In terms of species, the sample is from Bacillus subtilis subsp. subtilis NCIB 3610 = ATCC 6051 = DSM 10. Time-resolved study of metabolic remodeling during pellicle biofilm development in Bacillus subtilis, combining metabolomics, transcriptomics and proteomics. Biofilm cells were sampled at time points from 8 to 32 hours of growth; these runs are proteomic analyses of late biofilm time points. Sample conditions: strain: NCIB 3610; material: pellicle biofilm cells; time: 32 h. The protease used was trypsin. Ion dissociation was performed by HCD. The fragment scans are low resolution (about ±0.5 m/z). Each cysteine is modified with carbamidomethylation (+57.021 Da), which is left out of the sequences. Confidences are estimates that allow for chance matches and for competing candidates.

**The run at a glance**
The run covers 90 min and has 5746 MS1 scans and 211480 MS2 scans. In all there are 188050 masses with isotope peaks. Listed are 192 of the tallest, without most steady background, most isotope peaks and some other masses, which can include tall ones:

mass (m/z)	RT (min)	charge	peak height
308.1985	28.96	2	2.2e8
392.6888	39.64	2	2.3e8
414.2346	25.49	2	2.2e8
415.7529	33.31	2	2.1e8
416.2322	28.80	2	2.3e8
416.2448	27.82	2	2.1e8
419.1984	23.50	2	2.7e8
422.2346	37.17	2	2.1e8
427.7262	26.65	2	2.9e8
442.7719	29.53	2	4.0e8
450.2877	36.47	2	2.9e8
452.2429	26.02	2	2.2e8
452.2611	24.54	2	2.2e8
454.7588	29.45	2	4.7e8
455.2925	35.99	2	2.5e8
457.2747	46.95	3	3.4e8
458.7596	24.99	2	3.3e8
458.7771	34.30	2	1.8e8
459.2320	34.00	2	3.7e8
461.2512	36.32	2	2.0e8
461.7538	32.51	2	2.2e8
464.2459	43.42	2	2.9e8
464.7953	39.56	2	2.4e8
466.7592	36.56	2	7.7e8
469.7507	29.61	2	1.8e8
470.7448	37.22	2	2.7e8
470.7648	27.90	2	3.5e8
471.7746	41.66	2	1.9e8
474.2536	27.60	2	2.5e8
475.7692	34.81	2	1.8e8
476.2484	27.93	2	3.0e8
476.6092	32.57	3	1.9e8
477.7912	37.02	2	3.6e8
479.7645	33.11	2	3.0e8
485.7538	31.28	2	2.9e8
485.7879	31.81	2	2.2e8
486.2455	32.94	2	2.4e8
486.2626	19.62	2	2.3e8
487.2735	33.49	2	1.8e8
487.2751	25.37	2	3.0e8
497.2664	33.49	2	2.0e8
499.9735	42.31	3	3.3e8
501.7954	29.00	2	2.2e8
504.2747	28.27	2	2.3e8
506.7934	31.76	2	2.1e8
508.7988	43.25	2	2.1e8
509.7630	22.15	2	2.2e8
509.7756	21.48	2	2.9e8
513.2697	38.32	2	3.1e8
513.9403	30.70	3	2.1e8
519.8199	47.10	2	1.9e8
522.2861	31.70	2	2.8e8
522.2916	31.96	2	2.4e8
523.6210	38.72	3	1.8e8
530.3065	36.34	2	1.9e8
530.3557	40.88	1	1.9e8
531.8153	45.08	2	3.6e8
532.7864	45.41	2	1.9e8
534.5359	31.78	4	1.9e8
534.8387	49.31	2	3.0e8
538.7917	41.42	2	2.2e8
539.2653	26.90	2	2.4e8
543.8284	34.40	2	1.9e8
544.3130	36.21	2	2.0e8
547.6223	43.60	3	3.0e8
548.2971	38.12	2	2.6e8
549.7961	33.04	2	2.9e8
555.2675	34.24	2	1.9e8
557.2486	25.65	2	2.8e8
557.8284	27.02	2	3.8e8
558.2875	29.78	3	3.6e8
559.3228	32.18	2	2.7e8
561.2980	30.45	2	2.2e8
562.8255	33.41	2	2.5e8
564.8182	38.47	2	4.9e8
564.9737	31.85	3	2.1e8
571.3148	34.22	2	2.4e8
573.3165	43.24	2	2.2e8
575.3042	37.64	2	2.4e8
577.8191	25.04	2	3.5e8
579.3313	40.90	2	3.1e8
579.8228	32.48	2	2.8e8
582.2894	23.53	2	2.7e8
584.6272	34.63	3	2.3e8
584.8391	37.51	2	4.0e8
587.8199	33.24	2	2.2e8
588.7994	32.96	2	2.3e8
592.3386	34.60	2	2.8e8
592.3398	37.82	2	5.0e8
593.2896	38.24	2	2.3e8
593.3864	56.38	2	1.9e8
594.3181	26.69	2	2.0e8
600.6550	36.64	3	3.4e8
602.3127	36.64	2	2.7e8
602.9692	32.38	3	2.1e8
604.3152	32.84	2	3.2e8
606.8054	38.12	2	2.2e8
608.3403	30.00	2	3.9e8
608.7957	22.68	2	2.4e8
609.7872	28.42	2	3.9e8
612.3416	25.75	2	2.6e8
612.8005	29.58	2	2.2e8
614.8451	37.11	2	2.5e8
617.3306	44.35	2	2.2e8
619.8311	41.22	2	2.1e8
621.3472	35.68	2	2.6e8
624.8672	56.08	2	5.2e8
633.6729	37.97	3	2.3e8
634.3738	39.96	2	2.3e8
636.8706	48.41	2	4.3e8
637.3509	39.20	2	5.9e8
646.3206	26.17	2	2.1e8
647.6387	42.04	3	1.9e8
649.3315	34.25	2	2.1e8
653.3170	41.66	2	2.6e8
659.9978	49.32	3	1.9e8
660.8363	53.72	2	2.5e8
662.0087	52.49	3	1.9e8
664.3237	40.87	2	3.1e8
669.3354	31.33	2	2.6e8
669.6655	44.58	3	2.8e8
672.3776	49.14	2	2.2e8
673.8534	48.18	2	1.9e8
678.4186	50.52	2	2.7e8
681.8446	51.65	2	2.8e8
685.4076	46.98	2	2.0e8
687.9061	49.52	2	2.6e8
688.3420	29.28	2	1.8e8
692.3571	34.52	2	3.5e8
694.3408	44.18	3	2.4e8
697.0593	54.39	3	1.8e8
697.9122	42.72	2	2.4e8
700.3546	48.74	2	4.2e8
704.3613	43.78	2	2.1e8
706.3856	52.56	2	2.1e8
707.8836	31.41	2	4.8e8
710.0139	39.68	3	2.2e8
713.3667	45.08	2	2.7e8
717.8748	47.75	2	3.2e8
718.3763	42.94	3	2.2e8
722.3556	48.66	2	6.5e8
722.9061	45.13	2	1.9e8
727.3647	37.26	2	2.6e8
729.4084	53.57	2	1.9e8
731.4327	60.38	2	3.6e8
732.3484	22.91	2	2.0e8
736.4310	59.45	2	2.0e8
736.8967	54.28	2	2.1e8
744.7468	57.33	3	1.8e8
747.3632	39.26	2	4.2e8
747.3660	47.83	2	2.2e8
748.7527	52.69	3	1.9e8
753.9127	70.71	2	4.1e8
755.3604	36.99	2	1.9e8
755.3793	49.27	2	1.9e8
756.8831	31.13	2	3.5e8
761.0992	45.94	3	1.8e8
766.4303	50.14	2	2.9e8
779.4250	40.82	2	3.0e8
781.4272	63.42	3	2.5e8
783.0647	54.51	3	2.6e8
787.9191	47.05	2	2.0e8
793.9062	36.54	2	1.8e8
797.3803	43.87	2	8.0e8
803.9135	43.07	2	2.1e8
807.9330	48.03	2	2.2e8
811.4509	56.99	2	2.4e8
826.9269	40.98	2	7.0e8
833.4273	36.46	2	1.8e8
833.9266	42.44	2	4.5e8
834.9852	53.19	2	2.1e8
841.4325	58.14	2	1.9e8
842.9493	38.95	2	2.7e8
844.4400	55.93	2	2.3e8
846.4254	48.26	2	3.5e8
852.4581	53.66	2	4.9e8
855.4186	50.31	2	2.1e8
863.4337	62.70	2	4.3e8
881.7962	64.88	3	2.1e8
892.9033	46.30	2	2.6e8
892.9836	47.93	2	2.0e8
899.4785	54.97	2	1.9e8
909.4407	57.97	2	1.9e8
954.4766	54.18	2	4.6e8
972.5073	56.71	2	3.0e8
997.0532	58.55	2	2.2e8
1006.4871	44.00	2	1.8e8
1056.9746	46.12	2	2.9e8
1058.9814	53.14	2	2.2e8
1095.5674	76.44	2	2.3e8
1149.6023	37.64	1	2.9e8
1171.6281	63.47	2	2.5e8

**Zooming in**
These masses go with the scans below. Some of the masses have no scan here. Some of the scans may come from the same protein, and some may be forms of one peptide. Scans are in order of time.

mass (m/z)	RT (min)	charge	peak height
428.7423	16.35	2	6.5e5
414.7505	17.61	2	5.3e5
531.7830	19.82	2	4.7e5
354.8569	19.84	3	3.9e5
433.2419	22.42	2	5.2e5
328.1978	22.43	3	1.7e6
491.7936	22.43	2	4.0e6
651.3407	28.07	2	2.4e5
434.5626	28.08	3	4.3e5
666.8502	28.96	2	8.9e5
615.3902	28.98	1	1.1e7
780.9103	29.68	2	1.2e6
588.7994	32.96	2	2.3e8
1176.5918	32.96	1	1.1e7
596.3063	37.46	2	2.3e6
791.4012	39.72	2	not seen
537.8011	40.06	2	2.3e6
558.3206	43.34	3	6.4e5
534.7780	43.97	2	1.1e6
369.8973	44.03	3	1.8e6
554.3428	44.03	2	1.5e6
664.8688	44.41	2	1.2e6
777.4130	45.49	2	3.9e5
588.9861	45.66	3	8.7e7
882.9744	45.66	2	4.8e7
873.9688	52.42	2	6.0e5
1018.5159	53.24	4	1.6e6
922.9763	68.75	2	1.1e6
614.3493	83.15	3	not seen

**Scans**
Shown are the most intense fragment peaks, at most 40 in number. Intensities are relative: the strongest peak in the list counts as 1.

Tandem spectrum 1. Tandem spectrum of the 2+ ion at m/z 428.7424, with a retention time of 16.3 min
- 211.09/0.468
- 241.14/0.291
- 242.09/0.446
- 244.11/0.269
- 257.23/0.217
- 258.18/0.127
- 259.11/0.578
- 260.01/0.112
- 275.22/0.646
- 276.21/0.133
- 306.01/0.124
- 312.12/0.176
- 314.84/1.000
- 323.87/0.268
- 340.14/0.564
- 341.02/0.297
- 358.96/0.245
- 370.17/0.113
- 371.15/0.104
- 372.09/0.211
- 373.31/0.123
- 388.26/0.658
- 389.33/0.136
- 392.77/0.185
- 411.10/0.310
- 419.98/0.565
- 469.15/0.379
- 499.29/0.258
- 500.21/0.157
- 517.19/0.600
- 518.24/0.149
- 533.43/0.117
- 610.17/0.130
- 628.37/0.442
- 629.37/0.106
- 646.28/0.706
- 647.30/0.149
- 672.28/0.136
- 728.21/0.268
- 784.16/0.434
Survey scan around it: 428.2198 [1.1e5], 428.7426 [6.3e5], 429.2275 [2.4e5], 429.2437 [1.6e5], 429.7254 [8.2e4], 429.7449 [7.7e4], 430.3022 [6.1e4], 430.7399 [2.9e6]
Plausible peptides:
* IPEELQK (99%)
Source protein: a variant or close relative of Uncharacterized protein YdeI (ydeI, P96666)
Fragment assignments: y5 646.28; y3 388.26; y2 275.22; y4 517.19; y4++ 259.11; prec-H2O++ 419.98; b3 340.14; b2 211.09; b4 469.15; y5++ 323.87; y4-H2O 499.29; y6++ 372.09; a3 312.12; y5 isotope 647.30; y4 isotope 518.24; y3 isotope 389.33; y3-H2O 370.17

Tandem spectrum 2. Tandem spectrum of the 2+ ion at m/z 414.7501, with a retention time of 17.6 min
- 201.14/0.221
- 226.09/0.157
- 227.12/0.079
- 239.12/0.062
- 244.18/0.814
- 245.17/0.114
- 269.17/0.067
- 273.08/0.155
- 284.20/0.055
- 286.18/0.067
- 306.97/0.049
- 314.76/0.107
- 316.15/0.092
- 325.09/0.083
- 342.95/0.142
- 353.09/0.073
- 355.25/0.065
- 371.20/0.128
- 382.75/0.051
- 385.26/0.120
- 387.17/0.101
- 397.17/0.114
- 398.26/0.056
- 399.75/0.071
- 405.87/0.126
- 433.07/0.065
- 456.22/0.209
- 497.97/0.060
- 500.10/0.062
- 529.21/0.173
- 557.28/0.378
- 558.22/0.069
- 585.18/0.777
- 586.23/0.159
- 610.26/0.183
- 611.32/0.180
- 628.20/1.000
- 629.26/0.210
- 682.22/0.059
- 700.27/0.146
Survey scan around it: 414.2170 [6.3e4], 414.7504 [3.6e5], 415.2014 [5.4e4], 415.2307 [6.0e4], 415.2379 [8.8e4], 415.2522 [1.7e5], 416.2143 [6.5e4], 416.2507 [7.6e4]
Plausible peptides:
* SIVREPK (99%)
Source protein: Uncharacterized ABC transporter ATP-binding protein YurJ (yurJ, O32151)
Fragment assignments: y5 628.20; y2 244.18; b5 585.18; b2 201.14; y5 isotope 629.26; b4 456.22; y5-H2O 610.26; y4 529.21; b5 isotope 586.23; y2-H2O 226.09; y6++ 371.20; prec-H2O++ 405.87; y5++ 314.76; y3-H2O 355.25; b6 682.22

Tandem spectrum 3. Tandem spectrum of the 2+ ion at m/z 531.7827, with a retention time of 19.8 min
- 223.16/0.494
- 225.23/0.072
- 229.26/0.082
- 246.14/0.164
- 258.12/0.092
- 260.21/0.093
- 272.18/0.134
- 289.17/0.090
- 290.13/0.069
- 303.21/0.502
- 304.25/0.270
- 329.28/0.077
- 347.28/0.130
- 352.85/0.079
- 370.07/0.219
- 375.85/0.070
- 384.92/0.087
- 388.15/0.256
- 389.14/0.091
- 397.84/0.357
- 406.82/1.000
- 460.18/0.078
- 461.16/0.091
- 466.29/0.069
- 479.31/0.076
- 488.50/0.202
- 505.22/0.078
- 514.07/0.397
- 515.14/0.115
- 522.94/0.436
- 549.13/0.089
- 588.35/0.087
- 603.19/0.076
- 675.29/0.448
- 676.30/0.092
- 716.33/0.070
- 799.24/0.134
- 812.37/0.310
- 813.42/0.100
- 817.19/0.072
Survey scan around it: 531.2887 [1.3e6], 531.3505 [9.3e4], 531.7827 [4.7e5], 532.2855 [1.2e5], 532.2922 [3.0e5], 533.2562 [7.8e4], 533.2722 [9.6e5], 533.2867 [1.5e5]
Plausible peptides:
* SYHSQLTVK (99%)
Source protein: Uncharacterized ABC transporter ATP-binding protein YurJ (yurJ, O32151)
Fragment assignments: y7++ 406.82; a2 223.16; y6 675.29; prec-H2O++ 522.94; y7 812.37; b3 388.15; b3-H2O 370.07; y8++ 488.50; y2 246.14; b7-H2O 799.24; y3 347.28; y7 isotope 813.42; y6 isotope 676.30; b3 isotope 389.14; y5 588.35; y2-NH3 or b4-H2O++ 229.26; y4 460.18; y8-H2O++ 479.31; b5 603.19; b7 817.19; b6 716.33

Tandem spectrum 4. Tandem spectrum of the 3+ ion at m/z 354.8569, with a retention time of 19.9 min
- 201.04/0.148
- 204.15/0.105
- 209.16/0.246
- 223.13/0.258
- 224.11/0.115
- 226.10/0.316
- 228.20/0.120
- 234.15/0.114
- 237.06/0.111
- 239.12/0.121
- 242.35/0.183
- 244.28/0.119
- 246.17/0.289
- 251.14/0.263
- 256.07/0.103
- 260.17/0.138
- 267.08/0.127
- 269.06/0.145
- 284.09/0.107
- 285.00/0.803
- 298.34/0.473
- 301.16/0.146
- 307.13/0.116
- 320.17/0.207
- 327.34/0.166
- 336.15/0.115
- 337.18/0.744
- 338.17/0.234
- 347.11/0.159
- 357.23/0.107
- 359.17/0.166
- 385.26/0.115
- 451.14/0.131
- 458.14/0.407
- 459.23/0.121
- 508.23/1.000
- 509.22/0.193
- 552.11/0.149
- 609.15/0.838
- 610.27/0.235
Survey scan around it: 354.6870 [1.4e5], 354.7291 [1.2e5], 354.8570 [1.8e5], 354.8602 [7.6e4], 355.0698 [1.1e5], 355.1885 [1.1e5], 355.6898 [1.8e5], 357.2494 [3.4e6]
Plausible peptides:
* SYHSQLTVK (90%)
Source protein: Uncharacterized ABC transporter ATP-binding protein YurJ (yurJ, O32151)
Fragment assignments: y2 246.17; b2 251.14; a2 223.13; y3 347.11; y2-H2O 228.20

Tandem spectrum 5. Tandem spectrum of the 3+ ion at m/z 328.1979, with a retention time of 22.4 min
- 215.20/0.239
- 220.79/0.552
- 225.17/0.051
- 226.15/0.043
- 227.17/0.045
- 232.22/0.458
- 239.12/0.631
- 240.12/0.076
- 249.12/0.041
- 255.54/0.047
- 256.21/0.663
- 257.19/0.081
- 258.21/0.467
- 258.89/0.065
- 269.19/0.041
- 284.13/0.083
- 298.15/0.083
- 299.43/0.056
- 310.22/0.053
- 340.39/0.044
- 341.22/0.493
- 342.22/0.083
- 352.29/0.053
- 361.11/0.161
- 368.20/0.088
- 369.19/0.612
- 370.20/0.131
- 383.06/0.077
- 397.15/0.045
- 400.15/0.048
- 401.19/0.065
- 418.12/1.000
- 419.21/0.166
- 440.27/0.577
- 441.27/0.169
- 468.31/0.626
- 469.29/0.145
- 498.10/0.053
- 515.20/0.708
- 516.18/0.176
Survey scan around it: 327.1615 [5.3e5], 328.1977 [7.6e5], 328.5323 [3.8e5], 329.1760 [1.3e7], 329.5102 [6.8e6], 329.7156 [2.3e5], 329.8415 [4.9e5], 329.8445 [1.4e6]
Plausible peptides:
* VRLVPGEGR (99%)
Source protein: Small ribosomal subunit protein uS9 (rpsI, P21470)
Fragment assignments: y4 418.12; y5 515.20; b2 256.21; b2-NH3 239.12; b4 468.31; b3 369.19; a3 341.22; y5++ 258.21; y2 232.22; y5 isotope 516.18; y4 isotope 419.21; y3 361.11; b4 isotope 469.29; b3 isotope 370.20; y4-H2O 400.15

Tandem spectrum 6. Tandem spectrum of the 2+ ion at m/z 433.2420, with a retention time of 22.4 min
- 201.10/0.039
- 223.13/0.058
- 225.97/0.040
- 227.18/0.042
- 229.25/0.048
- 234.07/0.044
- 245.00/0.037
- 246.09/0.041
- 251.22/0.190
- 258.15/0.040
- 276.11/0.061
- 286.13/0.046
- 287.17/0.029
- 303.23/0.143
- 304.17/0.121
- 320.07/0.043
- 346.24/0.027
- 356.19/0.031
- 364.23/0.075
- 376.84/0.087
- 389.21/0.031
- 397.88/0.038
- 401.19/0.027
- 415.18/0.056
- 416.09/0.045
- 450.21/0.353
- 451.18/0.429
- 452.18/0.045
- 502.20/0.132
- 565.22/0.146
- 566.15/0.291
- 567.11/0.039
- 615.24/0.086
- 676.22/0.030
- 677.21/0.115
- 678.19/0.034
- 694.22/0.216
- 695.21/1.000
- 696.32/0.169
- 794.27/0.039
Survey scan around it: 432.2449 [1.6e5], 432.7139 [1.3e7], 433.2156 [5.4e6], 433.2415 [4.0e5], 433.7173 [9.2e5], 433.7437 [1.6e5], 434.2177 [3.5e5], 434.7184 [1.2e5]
Plausible peptides:
* LHIPEEK (85%)
Source protein: Uncharacterized ABC transporter ATP-binding protein YurJ (yurJ, O32151) (or a close relative)
Fragment assignments: b2 251.22; y4 502.20; y6++ 376.84; y5 615.24; b3 364.23; y2 276.11; a2 223.13; y2-H2O 258.15; b3-H2O 346.24

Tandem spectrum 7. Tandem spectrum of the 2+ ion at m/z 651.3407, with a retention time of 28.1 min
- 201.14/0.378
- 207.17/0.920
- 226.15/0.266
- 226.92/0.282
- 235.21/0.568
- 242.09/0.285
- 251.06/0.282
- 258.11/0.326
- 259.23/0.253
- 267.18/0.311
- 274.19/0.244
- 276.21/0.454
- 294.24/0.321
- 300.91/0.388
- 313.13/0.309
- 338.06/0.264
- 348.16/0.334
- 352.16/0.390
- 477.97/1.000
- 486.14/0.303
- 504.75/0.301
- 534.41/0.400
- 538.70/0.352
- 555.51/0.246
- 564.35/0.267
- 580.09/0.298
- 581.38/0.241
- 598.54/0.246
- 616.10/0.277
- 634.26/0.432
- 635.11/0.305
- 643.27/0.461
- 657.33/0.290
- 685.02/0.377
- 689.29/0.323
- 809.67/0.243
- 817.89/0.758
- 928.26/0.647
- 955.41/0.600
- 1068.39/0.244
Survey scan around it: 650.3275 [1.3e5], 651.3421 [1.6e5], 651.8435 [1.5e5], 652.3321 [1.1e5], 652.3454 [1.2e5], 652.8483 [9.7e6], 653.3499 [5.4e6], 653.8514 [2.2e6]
Plausible peptides:
* AYIHEAIEVEK (99%)
Source protein: Uncharacterized protein YdeI (ydeI, P96666)
Fragment assignments: y8++ 477.97; a2 207.17; b2 235.21; y2 276.21; y9++ 534.41; b3 348.16; a6 657.33; y10++ 616.10

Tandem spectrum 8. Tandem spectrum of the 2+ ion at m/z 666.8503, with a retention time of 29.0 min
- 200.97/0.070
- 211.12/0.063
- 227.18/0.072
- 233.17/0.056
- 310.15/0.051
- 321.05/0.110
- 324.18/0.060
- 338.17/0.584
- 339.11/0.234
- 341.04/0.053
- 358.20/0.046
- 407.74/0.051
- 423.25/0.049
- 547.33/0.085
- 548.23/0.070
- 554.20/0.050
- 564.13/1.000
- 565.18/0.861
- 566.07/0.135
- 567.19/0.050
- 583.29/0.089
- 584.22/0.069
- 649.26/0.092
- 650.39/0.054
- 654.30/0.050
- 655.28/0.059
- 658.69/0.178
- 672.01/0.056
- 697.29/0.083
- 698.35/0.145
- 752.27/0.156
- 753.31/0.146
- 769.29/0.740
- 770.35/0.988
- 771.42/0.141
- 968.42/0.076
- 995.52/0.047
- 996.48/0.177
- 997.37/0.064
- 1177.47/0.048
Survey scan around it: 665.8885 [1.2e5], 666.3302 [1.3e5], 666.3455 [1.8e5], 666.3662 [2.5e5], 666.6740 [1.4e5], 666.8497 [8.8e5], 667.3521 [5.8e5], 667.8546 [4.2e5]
Plausible peptides:
* RALLEADPEYR (99%)
Source protein: Small ribosomal subunit protein uS9 (rpsI, P21470)
Fragment assignments: y4 564.13; b7 769.29; y2 338.17; prec-NH3++ 658.69; b7-NH3 752.27; y2-NH3 321.05; b5 583.29; y4-NH3 547.33; b2-NH3 211.12; b3-NH3 324.18; b3 341.04; b6 654.30; b9 995.52

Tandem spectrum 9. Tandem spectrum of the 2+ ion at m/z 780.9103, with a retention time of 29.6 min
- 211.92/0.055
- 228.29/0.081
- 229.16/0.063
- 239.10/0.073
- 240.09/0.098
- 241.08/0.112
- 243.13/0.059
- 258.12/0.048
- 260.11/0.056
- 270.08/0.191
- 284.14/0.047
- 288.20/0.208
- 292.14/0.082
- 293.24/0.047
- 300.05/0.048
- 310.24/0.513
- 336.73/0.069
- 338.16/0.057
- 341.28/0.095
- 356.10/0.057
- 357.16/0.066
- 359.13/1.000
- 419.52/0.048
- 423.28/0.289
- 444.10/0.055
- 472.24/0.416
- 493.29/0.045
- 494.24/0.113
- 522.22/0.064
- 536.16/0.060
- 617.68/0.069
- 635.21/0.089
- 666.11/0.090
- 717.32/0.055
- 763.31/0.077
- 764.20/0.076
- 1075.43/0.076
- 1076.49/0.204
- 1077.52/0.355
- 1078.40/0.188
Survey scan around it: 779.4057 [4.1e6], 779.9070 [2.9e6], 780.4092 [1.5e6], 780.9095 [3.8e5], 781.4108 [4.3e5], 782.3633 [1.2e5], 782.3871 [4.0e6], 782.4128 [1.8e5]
Plausible peptides: unassigned

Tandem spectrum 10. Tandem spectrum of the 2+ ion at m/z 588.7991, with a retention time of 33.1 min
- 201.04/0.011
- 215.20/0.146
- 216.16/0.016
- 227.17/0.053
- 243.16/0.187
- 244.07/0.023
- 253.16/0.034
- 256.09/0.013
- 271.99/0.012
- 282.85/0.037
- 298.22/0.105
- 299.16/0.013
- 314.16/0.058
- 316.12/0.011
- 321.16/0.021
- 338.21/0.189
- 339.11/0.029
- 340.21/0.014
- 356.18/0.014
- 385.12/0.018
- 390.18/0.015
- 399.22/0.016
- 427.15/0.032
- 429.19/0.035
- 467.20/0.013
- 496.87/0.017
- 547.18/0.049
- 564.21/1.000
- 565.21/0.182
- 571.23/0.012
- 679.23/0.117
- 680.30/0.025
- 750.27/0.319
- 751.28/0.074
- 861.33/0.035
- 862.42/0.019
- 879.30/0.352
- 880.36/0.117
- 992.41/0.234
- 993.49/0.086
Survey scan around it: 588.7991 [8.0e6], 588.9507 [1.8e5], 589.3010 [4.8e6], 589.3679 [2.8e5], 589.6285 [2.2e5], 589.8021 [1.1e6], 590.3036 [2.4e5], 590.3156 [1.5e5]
Compared with scan 8, this peptide measures about 156.10 Da lighter. Shared peaks include scan 8's y2 and y4. Moved by the same mass: scan 8's b5 to 427.15 (b4 here).
Plausible peptides:
* ALLEADPEYR (99%)
Source protein: Small ribosomal subunit protein uS9 (rpsI, P21470)
Fragment assignments: y4 564.21; y7 879.30; y6 750.27; y8 992.41; y2 338.21; y4 isotope 565.21; y7 isotope 880.36; y5 679.23; b3 298.22; y8 isotope 993.49; y6 isotope 751.28; y4-NH3 547.18; y7-H2O 861.33; b4 427.15; y5 isotope 680.30; y2-NH3 321.16; y7-H2O isotope 862.42; y3 467.20

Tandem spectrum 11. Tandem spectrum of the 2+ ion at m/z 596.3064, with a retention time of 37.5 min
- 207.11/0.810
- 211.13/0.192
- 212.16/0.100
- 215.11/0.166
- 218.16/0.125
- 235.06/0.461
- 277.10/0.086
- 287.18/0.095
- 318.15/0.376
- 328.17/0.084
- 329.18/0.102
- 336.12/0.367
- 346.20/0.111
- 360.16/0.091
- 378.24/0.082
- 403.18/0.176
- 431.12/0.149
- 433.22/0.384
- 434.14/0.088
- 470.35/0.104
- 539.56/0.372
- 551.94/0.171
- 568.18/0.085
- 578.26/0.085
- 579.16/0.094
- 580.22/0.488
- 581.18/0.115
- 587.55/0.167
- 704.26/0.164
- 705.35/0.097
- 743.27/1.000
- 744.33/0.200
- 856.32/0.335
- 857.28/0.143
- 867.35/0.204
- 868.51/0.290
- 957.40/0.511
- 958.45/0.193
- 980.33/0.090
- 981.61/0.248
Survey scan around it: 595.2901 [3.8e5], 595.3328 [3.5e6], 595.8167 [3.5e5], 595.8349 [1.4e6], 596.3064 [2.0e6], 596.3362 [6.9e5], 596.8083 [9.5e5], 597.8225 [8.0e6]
Plausible peptides:
* AYTLYFSQAK (99%)
Source protein: Uncharacterized protein YdeI (ydeI, P96666)
Fragment assignments: y6 743.27; a2 207.11; y8 957.40; y5 580.22; b2 235.06; y4 433.22; b3-H2O 318.15; b3 336.12; y7 856.32; y6 isotope 744.33; y8 isotope 958.45; b4-H2O 431.12; y7 isotope 857.28; y2 218.16; y5 isotope 581.18; y3 346.20; y8-H2O++ 470.35; y3-NH3 329.18; y4 isotope 434.14; y3-H2O 328.17

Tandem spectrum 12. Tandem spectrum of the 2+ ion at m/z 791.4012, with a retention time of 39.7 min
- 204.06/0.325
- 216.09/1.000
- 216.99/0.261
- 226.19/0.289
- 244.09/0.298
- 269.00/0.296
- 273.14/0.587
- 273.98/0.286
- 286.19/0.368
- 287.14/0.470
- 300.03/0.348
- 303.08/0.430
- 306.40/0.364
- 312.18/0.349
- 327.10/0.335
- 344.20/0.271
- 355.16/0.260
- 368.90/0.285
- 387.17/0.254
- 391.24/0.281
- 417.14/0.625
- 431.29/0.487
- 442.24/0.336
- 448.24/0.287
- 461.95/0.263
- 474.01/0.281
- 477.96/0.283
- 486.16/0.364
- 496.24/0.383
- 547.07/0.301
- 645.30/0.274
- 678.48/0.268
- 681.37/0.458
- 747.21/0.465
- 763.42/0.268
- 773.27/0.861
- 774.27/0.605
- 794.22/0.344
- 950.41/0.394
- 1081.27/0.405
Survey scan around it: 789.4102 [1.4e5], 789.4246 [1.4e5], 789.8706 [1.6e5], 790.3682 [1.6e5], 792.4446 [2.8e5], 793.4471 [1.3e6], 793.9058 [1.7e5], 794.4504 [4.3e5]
Plausible peptides:
* SQGVEMGVIYSQVGK (99%)
Source protein: Uncharacterized protein YitP (yitP, O06751)
Fragment assignments: b2 216.09; b3 273.14; y4 431.29; y6 681.37; y3 303.08; y10 1081.27; y9 950.41; y7 794.22; y2 204.06; a4 344.20; b4-NH3 355.16

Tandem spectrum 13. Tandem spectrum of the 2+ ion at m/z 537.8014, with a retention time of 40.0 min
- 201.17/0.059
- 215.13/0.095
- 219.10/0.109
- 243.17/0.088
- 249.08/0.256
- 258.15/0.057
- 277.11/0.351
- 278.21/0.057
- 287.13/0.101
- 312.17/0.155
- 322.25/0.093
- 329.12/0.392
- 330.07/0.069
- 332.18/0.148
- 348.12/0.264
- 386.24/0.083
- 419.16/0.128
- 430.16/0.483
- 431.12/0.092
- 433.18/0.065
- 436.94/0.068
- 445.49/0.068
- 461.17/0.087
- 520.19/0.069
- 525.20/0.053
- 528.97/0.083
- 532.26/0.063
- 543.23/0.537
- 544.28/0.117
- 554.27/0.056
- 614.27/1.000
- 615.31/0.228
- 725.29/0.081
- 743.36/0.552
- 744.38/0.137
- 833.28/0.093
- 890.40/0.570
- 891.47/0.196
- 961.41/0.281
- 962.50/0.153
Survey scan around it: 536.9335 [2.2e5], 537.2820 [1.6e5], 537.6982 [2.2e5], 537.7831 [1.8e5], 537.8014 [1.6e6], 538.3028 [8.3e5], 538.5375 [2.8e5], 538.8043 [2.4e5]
Plausible peptides:
* IAFEALTPGR (99%)
Source protein: Uncharacterized protein YdeI (ydeI, P96666)
Fragment assignments: y6 614.27; y8 890.40; y7 743.36; y5 543.23; y4 430.16; y3 329.12; y9 961.41; y6 isotope 615.31; y8 isotope 891.47; y3-NH3 312.17; y9 isotope 962.50; b3 332.18; y7 isotope 744.38; y5 isotope 544.28; y2-NH3 215.13; y4 isotope 431.12; b4 461.17; prec-H2O++ 528.97; y7-H2O 725.29; a4 433.18; b5 532.26; y5-H2O 525.20

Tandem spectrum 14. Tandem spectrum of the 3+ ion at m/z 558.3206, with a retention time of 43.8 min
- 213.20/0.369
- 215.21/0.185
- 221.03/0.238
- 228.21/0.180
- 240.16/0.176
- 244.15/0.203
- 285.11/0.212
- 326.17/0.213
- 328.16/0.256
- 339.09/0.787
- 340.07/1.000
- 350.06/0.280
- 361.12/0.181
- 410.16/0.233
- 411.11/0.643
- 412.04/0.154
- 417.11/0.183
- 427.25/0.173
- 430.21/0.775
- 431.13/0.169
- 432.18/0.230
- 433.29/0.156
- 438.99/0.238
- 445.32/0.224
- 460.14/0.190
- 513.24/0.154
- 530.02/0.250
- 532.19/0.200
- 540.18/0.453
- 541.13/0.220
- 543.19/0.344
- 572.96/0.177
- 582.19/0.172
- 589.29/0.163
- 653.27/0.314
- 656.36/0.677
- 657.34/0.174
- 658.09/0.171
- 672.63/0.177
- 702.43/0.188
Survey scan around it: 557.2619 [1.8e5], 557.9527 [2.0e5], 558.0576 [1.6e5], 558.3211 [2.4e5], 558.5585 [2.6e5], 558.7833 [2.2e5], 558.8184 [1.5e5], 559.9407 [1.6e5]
Plausible peptides: no peptide assigned

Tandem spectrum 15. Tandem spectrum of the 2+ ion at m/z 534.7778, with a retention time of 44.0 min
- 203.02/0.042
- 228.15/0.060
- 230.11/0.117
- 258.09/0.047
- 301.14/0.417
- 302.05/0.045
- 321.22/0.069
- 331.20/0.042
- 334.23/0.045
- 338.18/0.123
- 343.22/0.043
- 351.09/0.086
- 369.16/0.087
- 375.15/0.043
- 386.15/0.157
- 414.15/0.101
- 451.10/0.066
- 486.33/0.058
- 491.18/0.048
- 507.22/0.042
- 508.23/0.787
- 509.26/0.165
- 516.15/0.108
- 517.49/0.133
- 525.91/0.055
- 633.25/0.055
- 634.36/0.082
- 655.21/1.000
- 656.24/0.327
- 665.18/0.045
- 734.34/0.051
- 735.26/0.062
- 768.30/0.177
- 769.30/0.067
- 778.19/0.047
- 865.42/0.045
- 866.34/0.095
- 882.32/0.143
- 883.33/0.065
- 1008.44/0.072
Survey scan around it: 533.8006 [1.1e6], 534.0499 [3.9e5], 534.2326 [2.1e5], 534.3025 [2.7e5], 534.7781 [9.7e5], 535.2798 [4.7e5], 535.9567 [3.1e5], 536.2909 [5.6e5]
Plausible peptides:
* ADNLFGLYR (99%)
Source protein: Uncharacterized protein YitP (yitP, O06751)
Fragment assignments: y5 655.21; y4 508.23; b3 301.14; y5 isotope 656.24; y6 768.30; y4 isotope 509.26; a4 386.15; y7 882.32; y2 338.18; b4 414.15; a8 866.34; y6 isotope 769.30; y3 451.10; y7 isotope 883.33; prec-H2O++ 525.91; y4-NH3 491.18; y7-NH3 865.42

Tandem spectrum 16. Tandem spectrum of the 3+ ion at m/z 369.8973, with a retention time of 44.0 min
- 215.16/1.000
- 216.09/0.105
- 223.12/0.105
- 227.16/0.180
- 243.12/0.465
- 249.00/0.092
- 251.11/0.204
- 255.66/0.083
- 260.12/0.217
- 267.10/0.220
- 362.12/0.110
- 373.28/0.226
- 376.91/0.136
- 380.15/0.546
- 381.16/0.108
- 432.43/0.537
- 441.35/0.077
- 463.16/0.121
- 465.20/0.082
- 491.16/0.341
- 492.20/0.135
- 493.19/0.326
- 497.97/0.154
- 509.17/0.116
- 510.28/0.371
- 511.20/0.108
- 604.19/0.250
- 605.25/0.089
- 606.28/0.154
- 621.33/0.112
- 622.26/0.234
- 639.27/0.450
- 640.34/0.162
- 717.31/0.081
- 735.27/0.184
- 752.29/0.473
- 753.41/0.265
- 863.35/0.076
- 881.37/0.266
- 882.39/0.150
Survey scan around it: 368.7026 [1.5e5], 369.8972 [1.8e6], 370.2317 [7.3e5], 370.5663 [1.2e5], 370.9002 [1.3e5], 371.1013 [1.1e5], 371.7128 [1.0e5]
Plausible peptides:
* ILEIEHLLK (99%)
Source protein: Uncharacterized ABC transporter ATP-binding protein YurJ (yurJ, O32151)
Fragment assignments: y6 752.29; y2-NH3 243.12; y5 639.27; y4 510.28; y7 881.37; y6 isotope 753.41; y3 373.28; y2 260.12; b6 735.27; b2 227.16; y5 isotope 640.34; y8++ 497.97; y7 isotope 882.39; y6++ 376.91; y4 isotope 511.20; y4++ 255.66; b6-H2O 717.31; y7++ 441.35; y7-H2O 863.35

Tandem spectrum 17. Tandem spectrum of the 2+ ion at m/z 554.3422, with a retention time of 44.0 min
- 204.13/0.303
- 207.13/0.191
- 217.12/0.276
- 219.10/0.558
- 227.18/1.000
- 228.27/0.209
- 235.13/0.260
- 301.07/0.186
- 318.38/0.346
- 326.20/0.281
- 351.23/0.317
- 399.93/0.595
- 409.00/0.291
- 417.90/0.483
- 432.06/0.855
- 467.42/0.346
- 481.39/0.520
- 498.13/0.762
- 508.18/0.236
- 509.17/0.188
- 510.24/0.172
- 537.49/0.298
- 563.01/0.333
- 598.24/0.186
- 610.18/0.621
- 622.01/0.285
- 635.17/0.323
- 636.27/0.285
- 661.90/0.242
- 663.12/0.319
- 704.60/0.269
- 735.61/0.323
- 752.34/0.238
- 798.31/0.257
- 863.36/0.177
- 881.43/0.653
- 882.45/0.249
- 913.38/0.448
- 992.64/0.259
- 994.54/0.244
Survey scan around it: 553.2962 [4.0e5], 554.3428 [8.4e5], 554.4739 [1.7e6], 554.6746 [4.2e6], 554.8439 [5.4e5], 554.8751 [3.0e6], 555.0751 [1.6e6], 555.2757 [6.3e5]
Same neutral mass as scan 16, at another charge and at about the same time. Recurring here: that scan's b2, b6, y6, y7 and y8++.
Plausible peptides:
* ILEIEHLLK (99%)
Source protein: Uncharacterized ABC transporter ATP-binding protein YurJ (yurJ, O32151)
Fragment assignments: b2 227.18; y8++ 498.13; y7 881.43; b8++ 481.39; b6 735.61; y7 isotope 882.45; y8 994.54; y6 752.34; b5 598.24

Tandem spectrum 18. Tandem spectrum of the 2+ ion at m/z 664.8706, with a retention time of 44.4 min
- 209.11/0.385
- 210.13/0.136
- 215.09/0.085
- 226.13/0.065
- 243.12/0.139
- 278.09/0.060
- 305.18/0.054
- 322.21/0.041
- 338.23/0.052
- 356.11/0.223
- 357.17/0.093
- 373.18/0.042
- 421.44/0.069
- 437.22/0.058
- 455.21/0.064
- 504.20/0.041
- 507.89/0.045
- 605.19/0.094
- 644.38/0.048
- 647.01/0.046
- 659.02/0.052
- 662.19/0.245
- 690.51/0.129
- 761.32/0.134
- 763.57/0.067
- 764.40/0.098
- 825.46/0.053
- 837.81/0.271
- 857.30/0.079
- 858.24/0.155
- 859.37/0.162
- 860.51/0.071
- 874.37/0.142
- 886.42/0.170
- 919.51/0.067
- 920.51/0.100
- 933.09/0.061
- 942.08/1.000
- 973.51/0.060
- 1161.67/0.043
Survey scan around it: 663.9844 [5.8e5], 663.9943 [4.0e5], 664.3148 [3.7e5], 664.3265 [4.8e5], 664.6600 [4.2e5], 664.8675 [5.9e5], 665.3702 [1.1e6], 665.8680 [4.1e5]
Plausible peptides:
* ELLVLVGPSGCGK (90%)
Source protein: Uncharacterized ABC transporter ATP-binding protein YurJ (yurJ, O32151)
Fragment assignments: y7 662.19; b3 356.11; y9 874.37; b2 243.12; y8 761.32; y6 605.19; a2 215.09; y9-NH3 857.30; b4 455.21; y10 973.51; b4-H2O 437.22; b3-H2O 338.23

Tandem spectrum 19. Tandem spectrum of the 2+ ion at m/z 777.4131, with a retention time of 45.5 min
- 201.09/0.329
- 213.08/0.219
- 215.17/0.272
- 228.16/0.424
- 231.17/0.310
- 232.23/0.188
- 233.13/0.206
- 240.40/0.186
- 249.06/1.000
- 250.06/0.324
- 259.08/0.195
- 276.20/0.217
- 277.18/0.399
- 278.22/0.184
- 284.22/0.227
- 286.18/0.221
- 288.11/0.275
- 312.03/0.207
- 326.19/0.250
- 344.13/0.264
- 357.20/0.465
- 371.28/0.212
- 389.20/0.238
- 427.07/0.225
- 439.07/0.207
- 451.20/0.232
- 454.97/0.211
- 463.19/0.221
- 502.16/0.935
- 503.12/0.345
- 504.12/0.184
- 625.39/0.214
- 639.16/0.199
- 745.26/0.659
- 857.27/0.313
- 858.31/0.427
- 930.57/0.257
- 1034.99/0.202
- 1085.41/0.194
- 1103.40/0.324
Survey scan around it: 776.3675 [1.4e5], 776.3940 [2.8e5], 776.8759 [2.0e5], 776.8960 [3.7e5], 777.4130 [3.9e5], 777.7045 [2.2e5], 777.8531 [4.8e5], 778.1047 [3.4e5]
Plausible peptides:
* NIELNIPEELQNK (90%)
Source protein: Uncharacterized protein YdeI (ydeI, P96666)
Fragment assignments: y4 502.16; b3 357.20; b2 228.16; y4 isotope 503.12; y7 857.27; y3 389.20; y3-H2O 371.28

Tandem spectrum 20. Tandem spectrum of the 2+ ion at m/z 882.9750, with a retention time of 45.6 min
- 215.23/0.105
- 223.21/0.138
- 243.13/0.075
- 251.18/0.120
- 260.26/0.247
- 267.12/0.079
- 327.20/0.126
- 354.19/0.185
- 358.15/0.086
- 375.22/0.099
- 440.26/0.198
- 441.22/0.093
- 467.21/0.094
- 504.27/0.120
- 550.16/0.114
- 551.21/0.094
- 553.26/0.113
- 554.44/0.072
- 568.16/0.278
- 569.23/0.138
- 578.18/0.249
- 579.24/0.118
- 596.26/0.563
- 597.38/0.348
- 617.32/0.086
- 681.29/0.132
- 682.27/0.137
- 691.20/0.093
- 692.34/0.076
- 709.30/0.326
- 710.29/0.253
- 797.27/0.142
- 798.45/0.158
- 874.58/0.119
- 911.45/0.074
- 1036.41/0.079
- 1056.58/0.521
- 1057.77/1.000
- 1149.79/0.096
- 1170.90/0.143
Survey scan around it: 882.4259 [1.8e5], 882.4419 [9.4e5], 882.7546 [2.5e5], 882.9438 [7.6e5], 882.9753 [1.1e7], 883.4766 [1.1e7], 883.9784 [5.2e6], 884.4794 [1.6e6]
Plausible peptides:
* EISEHIPSAALIEDIK (90%)
Source protein: Small ribosomal subunit protein uS9 (rpsI, P21470)
Fragment assignments: b5 596.26; y10 1056.58; b6 709.30; b5-H2O 578.18; y2 260.26; a6 681.29; y4 504.27; b5-H2O isotope 579.24; a2 215.23; y3 375.22; b6-H2O 691.20; y3-NH3 358.15; y5 617.32

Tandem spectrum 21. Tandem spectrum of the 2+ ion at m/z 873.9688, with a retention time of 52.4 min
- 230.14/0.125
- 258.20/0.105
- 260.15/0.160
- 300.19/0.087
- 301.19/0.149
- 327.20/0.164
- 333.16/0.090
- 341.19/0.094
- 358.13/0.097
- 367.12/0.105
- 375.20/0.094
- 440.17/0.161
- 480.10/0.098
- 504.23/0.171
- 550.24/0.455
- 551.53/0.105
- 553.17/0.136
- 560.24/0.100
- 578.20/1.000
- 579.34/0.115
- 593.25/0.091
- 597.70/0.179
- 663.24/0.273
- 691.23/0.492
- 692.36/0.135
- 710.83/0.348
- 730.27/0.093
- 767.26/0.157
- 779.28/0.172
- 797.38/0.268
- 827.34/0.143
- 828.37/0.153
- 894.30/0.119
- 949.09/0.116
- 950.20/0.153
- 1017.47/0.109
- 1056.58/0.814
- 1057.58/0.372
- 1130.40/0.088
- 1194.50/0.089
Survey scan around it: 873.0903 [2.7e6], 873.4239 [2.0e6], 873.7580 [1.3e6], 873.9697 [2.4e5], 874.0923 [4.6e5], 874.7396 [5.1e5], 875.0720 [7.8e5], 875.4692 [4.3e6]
Plausible peptides:
* EIS(-h2o)EHIPSAALIEDIK (35%)
* E(-h2o)ISEHIPSAALIEDIK (25%)
* EISE(-h2o)HIPSAALIEDIK (25%)
Source protein: Small ribosomal subunit protein uS9 (rpsI, P21470)
Fragment assignments (first sequence): b5 578.20; y10 1056.58; b6 691.23; a5 550.24; y10 isotope 1057.58; a6 663.24; y4 504.23; y2 260.15; b6 isotope 692.36; b5 isotope 579.34; b10 1017.47; b5-H2O 560.24; y3-NH3 358.13; y3 375.20; y6 730.27; b11 1130.40

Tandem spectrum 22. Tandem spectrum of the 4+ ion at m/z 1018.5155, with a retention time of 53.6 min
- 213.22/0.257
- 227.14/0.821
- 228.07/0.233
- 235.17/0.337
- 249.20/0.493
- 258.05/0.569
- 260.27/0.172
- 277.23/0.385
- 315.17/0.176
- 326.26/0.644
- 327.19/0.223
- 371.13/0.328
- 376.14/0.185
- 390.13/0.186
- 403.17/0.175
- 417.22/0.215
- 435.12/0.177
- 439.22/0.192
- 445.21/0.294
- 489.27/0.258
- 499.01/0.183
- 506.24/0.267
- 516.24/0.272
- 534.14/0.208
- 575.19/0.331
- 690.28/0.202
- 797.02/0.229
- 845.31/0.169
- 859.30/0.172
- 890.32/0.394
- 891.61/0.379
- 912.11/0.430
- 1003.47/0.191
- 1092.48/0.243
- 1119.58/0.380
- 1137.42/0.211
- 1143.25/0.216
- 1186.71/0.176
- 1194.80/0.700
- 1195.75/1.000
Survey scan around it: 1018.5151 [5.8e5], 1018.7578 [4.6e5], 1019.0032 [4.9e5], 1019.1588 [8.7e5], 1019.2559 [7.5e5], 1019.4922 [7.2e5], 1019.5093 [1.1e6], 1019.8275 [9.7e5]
Plausible peptides: none found

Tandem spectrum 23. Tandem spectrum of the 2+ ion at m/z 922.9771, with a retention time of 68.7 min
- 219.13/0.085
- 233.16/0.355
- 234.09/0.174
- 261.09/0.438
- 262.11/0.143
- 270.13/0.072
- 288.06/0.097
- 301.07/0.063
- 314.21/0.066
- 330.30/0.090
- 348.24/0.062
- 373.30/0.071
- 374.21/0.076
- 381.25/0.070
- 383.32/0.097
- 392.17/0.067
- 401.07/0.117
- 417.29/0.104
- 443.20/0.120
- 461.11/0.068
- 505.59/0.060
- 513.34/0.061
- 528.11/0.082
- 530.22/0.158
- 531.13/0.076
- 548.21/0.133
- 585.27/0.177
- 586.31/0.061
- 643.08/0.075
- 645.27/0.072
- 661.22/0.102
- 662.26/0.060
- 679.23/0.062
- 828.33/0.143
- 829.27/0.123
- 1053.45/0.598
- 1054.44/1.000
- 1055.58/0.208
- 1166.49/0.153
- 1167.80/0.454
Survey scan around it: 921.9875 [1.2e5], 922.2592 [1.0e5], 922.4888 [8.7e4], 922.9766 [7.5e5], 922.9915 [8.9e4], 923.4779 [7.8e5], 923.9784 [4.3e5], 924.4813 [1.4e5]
Plausible peptides:
* FLMSSILPQGWGFFSK (99%)
Source protein: Uncharacterized protein YitP (yitP, O06751)
Fragment assignments: y9 1053.45; b2 261.09; a2 233.16; y5 585.27; y2 234.09; y10 1166.49; y7 828.33; b5-H2O 548.21; b6-H2O 661.22; y4 528.11; b3-H2O 374.21; y3 381.25; b4-H2O 461.11; b3 392.17; b6 679.23; y5 isotope 586.31

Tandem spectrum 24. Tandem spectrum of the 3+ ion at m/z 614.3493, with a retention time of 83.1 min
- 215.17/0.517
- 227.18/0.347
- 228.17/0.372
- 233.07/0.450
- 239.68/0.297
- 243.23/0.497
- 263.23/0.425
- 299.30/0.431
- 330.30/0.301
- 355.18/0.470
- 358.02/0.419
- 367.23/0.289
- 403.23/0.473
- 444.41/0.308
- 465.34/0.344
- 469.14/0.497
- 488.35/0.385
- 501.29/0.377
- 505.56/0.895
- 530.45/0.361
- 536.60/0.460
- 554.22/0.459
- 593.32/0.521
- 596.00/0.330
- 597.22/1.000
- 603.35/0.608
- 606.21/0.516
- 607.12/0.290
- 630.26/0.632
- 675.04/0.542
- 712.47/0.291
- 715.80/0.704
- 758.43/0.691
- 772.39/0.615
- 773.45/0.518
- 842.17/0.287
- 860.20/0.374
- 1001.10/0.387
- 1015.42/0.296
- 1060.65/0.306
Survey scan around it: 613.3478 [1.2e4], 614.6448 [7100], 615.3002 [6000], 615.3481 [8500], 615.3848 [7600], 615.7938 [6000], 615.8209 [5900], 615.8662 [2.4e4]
Plausible peptides:
* LNGNTRIAAGDSIQLAVK (25%)
Source protein: a variant or close relative of Uncharacterized ABC transporter ATP-binding protein YurJ (yurJ, O32151), if the peptide is right
Fragment assignments: y7 758.43; y12++ 593.32; y3-H2O 299.30; y10++ 501.29; b2 228.17

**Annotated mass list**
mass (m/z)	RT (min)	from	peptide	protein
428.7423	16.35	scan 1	IPEELQK	a variant or close relative of ydeI
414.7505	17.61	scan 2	SIVREPK	yurJ
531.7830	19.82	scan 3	SYHSQLTVK	yurJ
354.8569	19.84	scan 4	SYHSQLTVK	yurJ
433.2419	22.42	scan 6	LHIPEEK	yurJ (or a close relative)
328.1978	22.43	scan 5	VRLVPGEGR	rpsI
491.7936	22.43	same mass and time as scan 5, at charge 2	VRLVPGEGR	rpsI
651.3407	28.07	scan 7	AYIHEAIEVEK	ydeI
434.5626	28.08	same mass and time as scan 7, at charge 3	AYIHEAIEVEK	ydeI
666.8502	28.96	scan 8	RALLEADPEYR	rpsI
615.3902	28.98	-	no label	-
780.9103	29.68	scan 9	no label	-
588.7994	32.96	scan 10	ALLEADPEYR	rpsI
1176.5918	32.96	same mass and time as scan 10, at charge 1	ALLEADPEYR	rpsI
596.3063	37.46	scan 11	AYTLYFSQAK	ydeI
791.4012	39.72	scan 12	SQGVEMGVIYSQVGK	yitP
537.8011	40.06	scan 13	IAFEALTPGR	ydeI
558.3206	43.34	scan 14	no label	-
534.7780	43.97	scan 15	ADNLFGLYR	yitP
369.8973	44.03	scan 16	ILEIEHLLK	yurJ
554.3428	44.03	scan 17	ILEIEHLLK	yurJ
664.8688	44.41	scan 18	ELLVLVGPSGCGK	yurJ
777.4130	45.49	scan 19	NIELNIPEELQNK	ydeI
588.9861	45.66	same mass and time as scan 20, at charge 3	EISEHIPSAALIEDIK	rpsI
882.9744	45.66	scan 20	EISEHIPSAALIEDIK	rpsI
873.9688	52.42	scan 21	EIS(-h2o)EHIPSAALIEDIK (site uncertain)	rpsI
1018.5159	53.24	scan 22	no label	-
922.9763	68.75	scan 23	FLMSSILPQGWGFFSK	yitP
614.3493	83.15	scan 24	LNGNTRIAAGDSIQLAVK (only a guess)	a variant or close relative of yurJ, if the peptide is right

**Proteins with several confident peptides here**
- Scans 1, 7, 11, 13 and 19: 5 peptides of Uncharacterized protein YdeI (ydeI, P96666) or of its close relatives.
- Scans 2, 3, 4, 6, 16, 17 and 18: 5 peptides of Uncharacterized ABC transporter ATP-binding protein YurJ (yurJ, O32151). These scans cover residues 12-20, 30-42, 120-128, 147-153 and 262-268 of its 367 residues. 1 of the peptides could also come from a close relative. Scan 24 may belong here too.
- Scans 5, 8, 10, 20 and 21: 4 peptides of Small ribosomal subunit protein uS9 (rpsI, P21470). These scans cover residues 19-27, 34-49 and 85-95 of its 130 residues.
- Scans 12, 15 and 23: 3 peptides of Uncharacterized protein YitP (yitP, O06751). These scans cover residues 40-55, 81-89 and 93-107 of its 178 residues.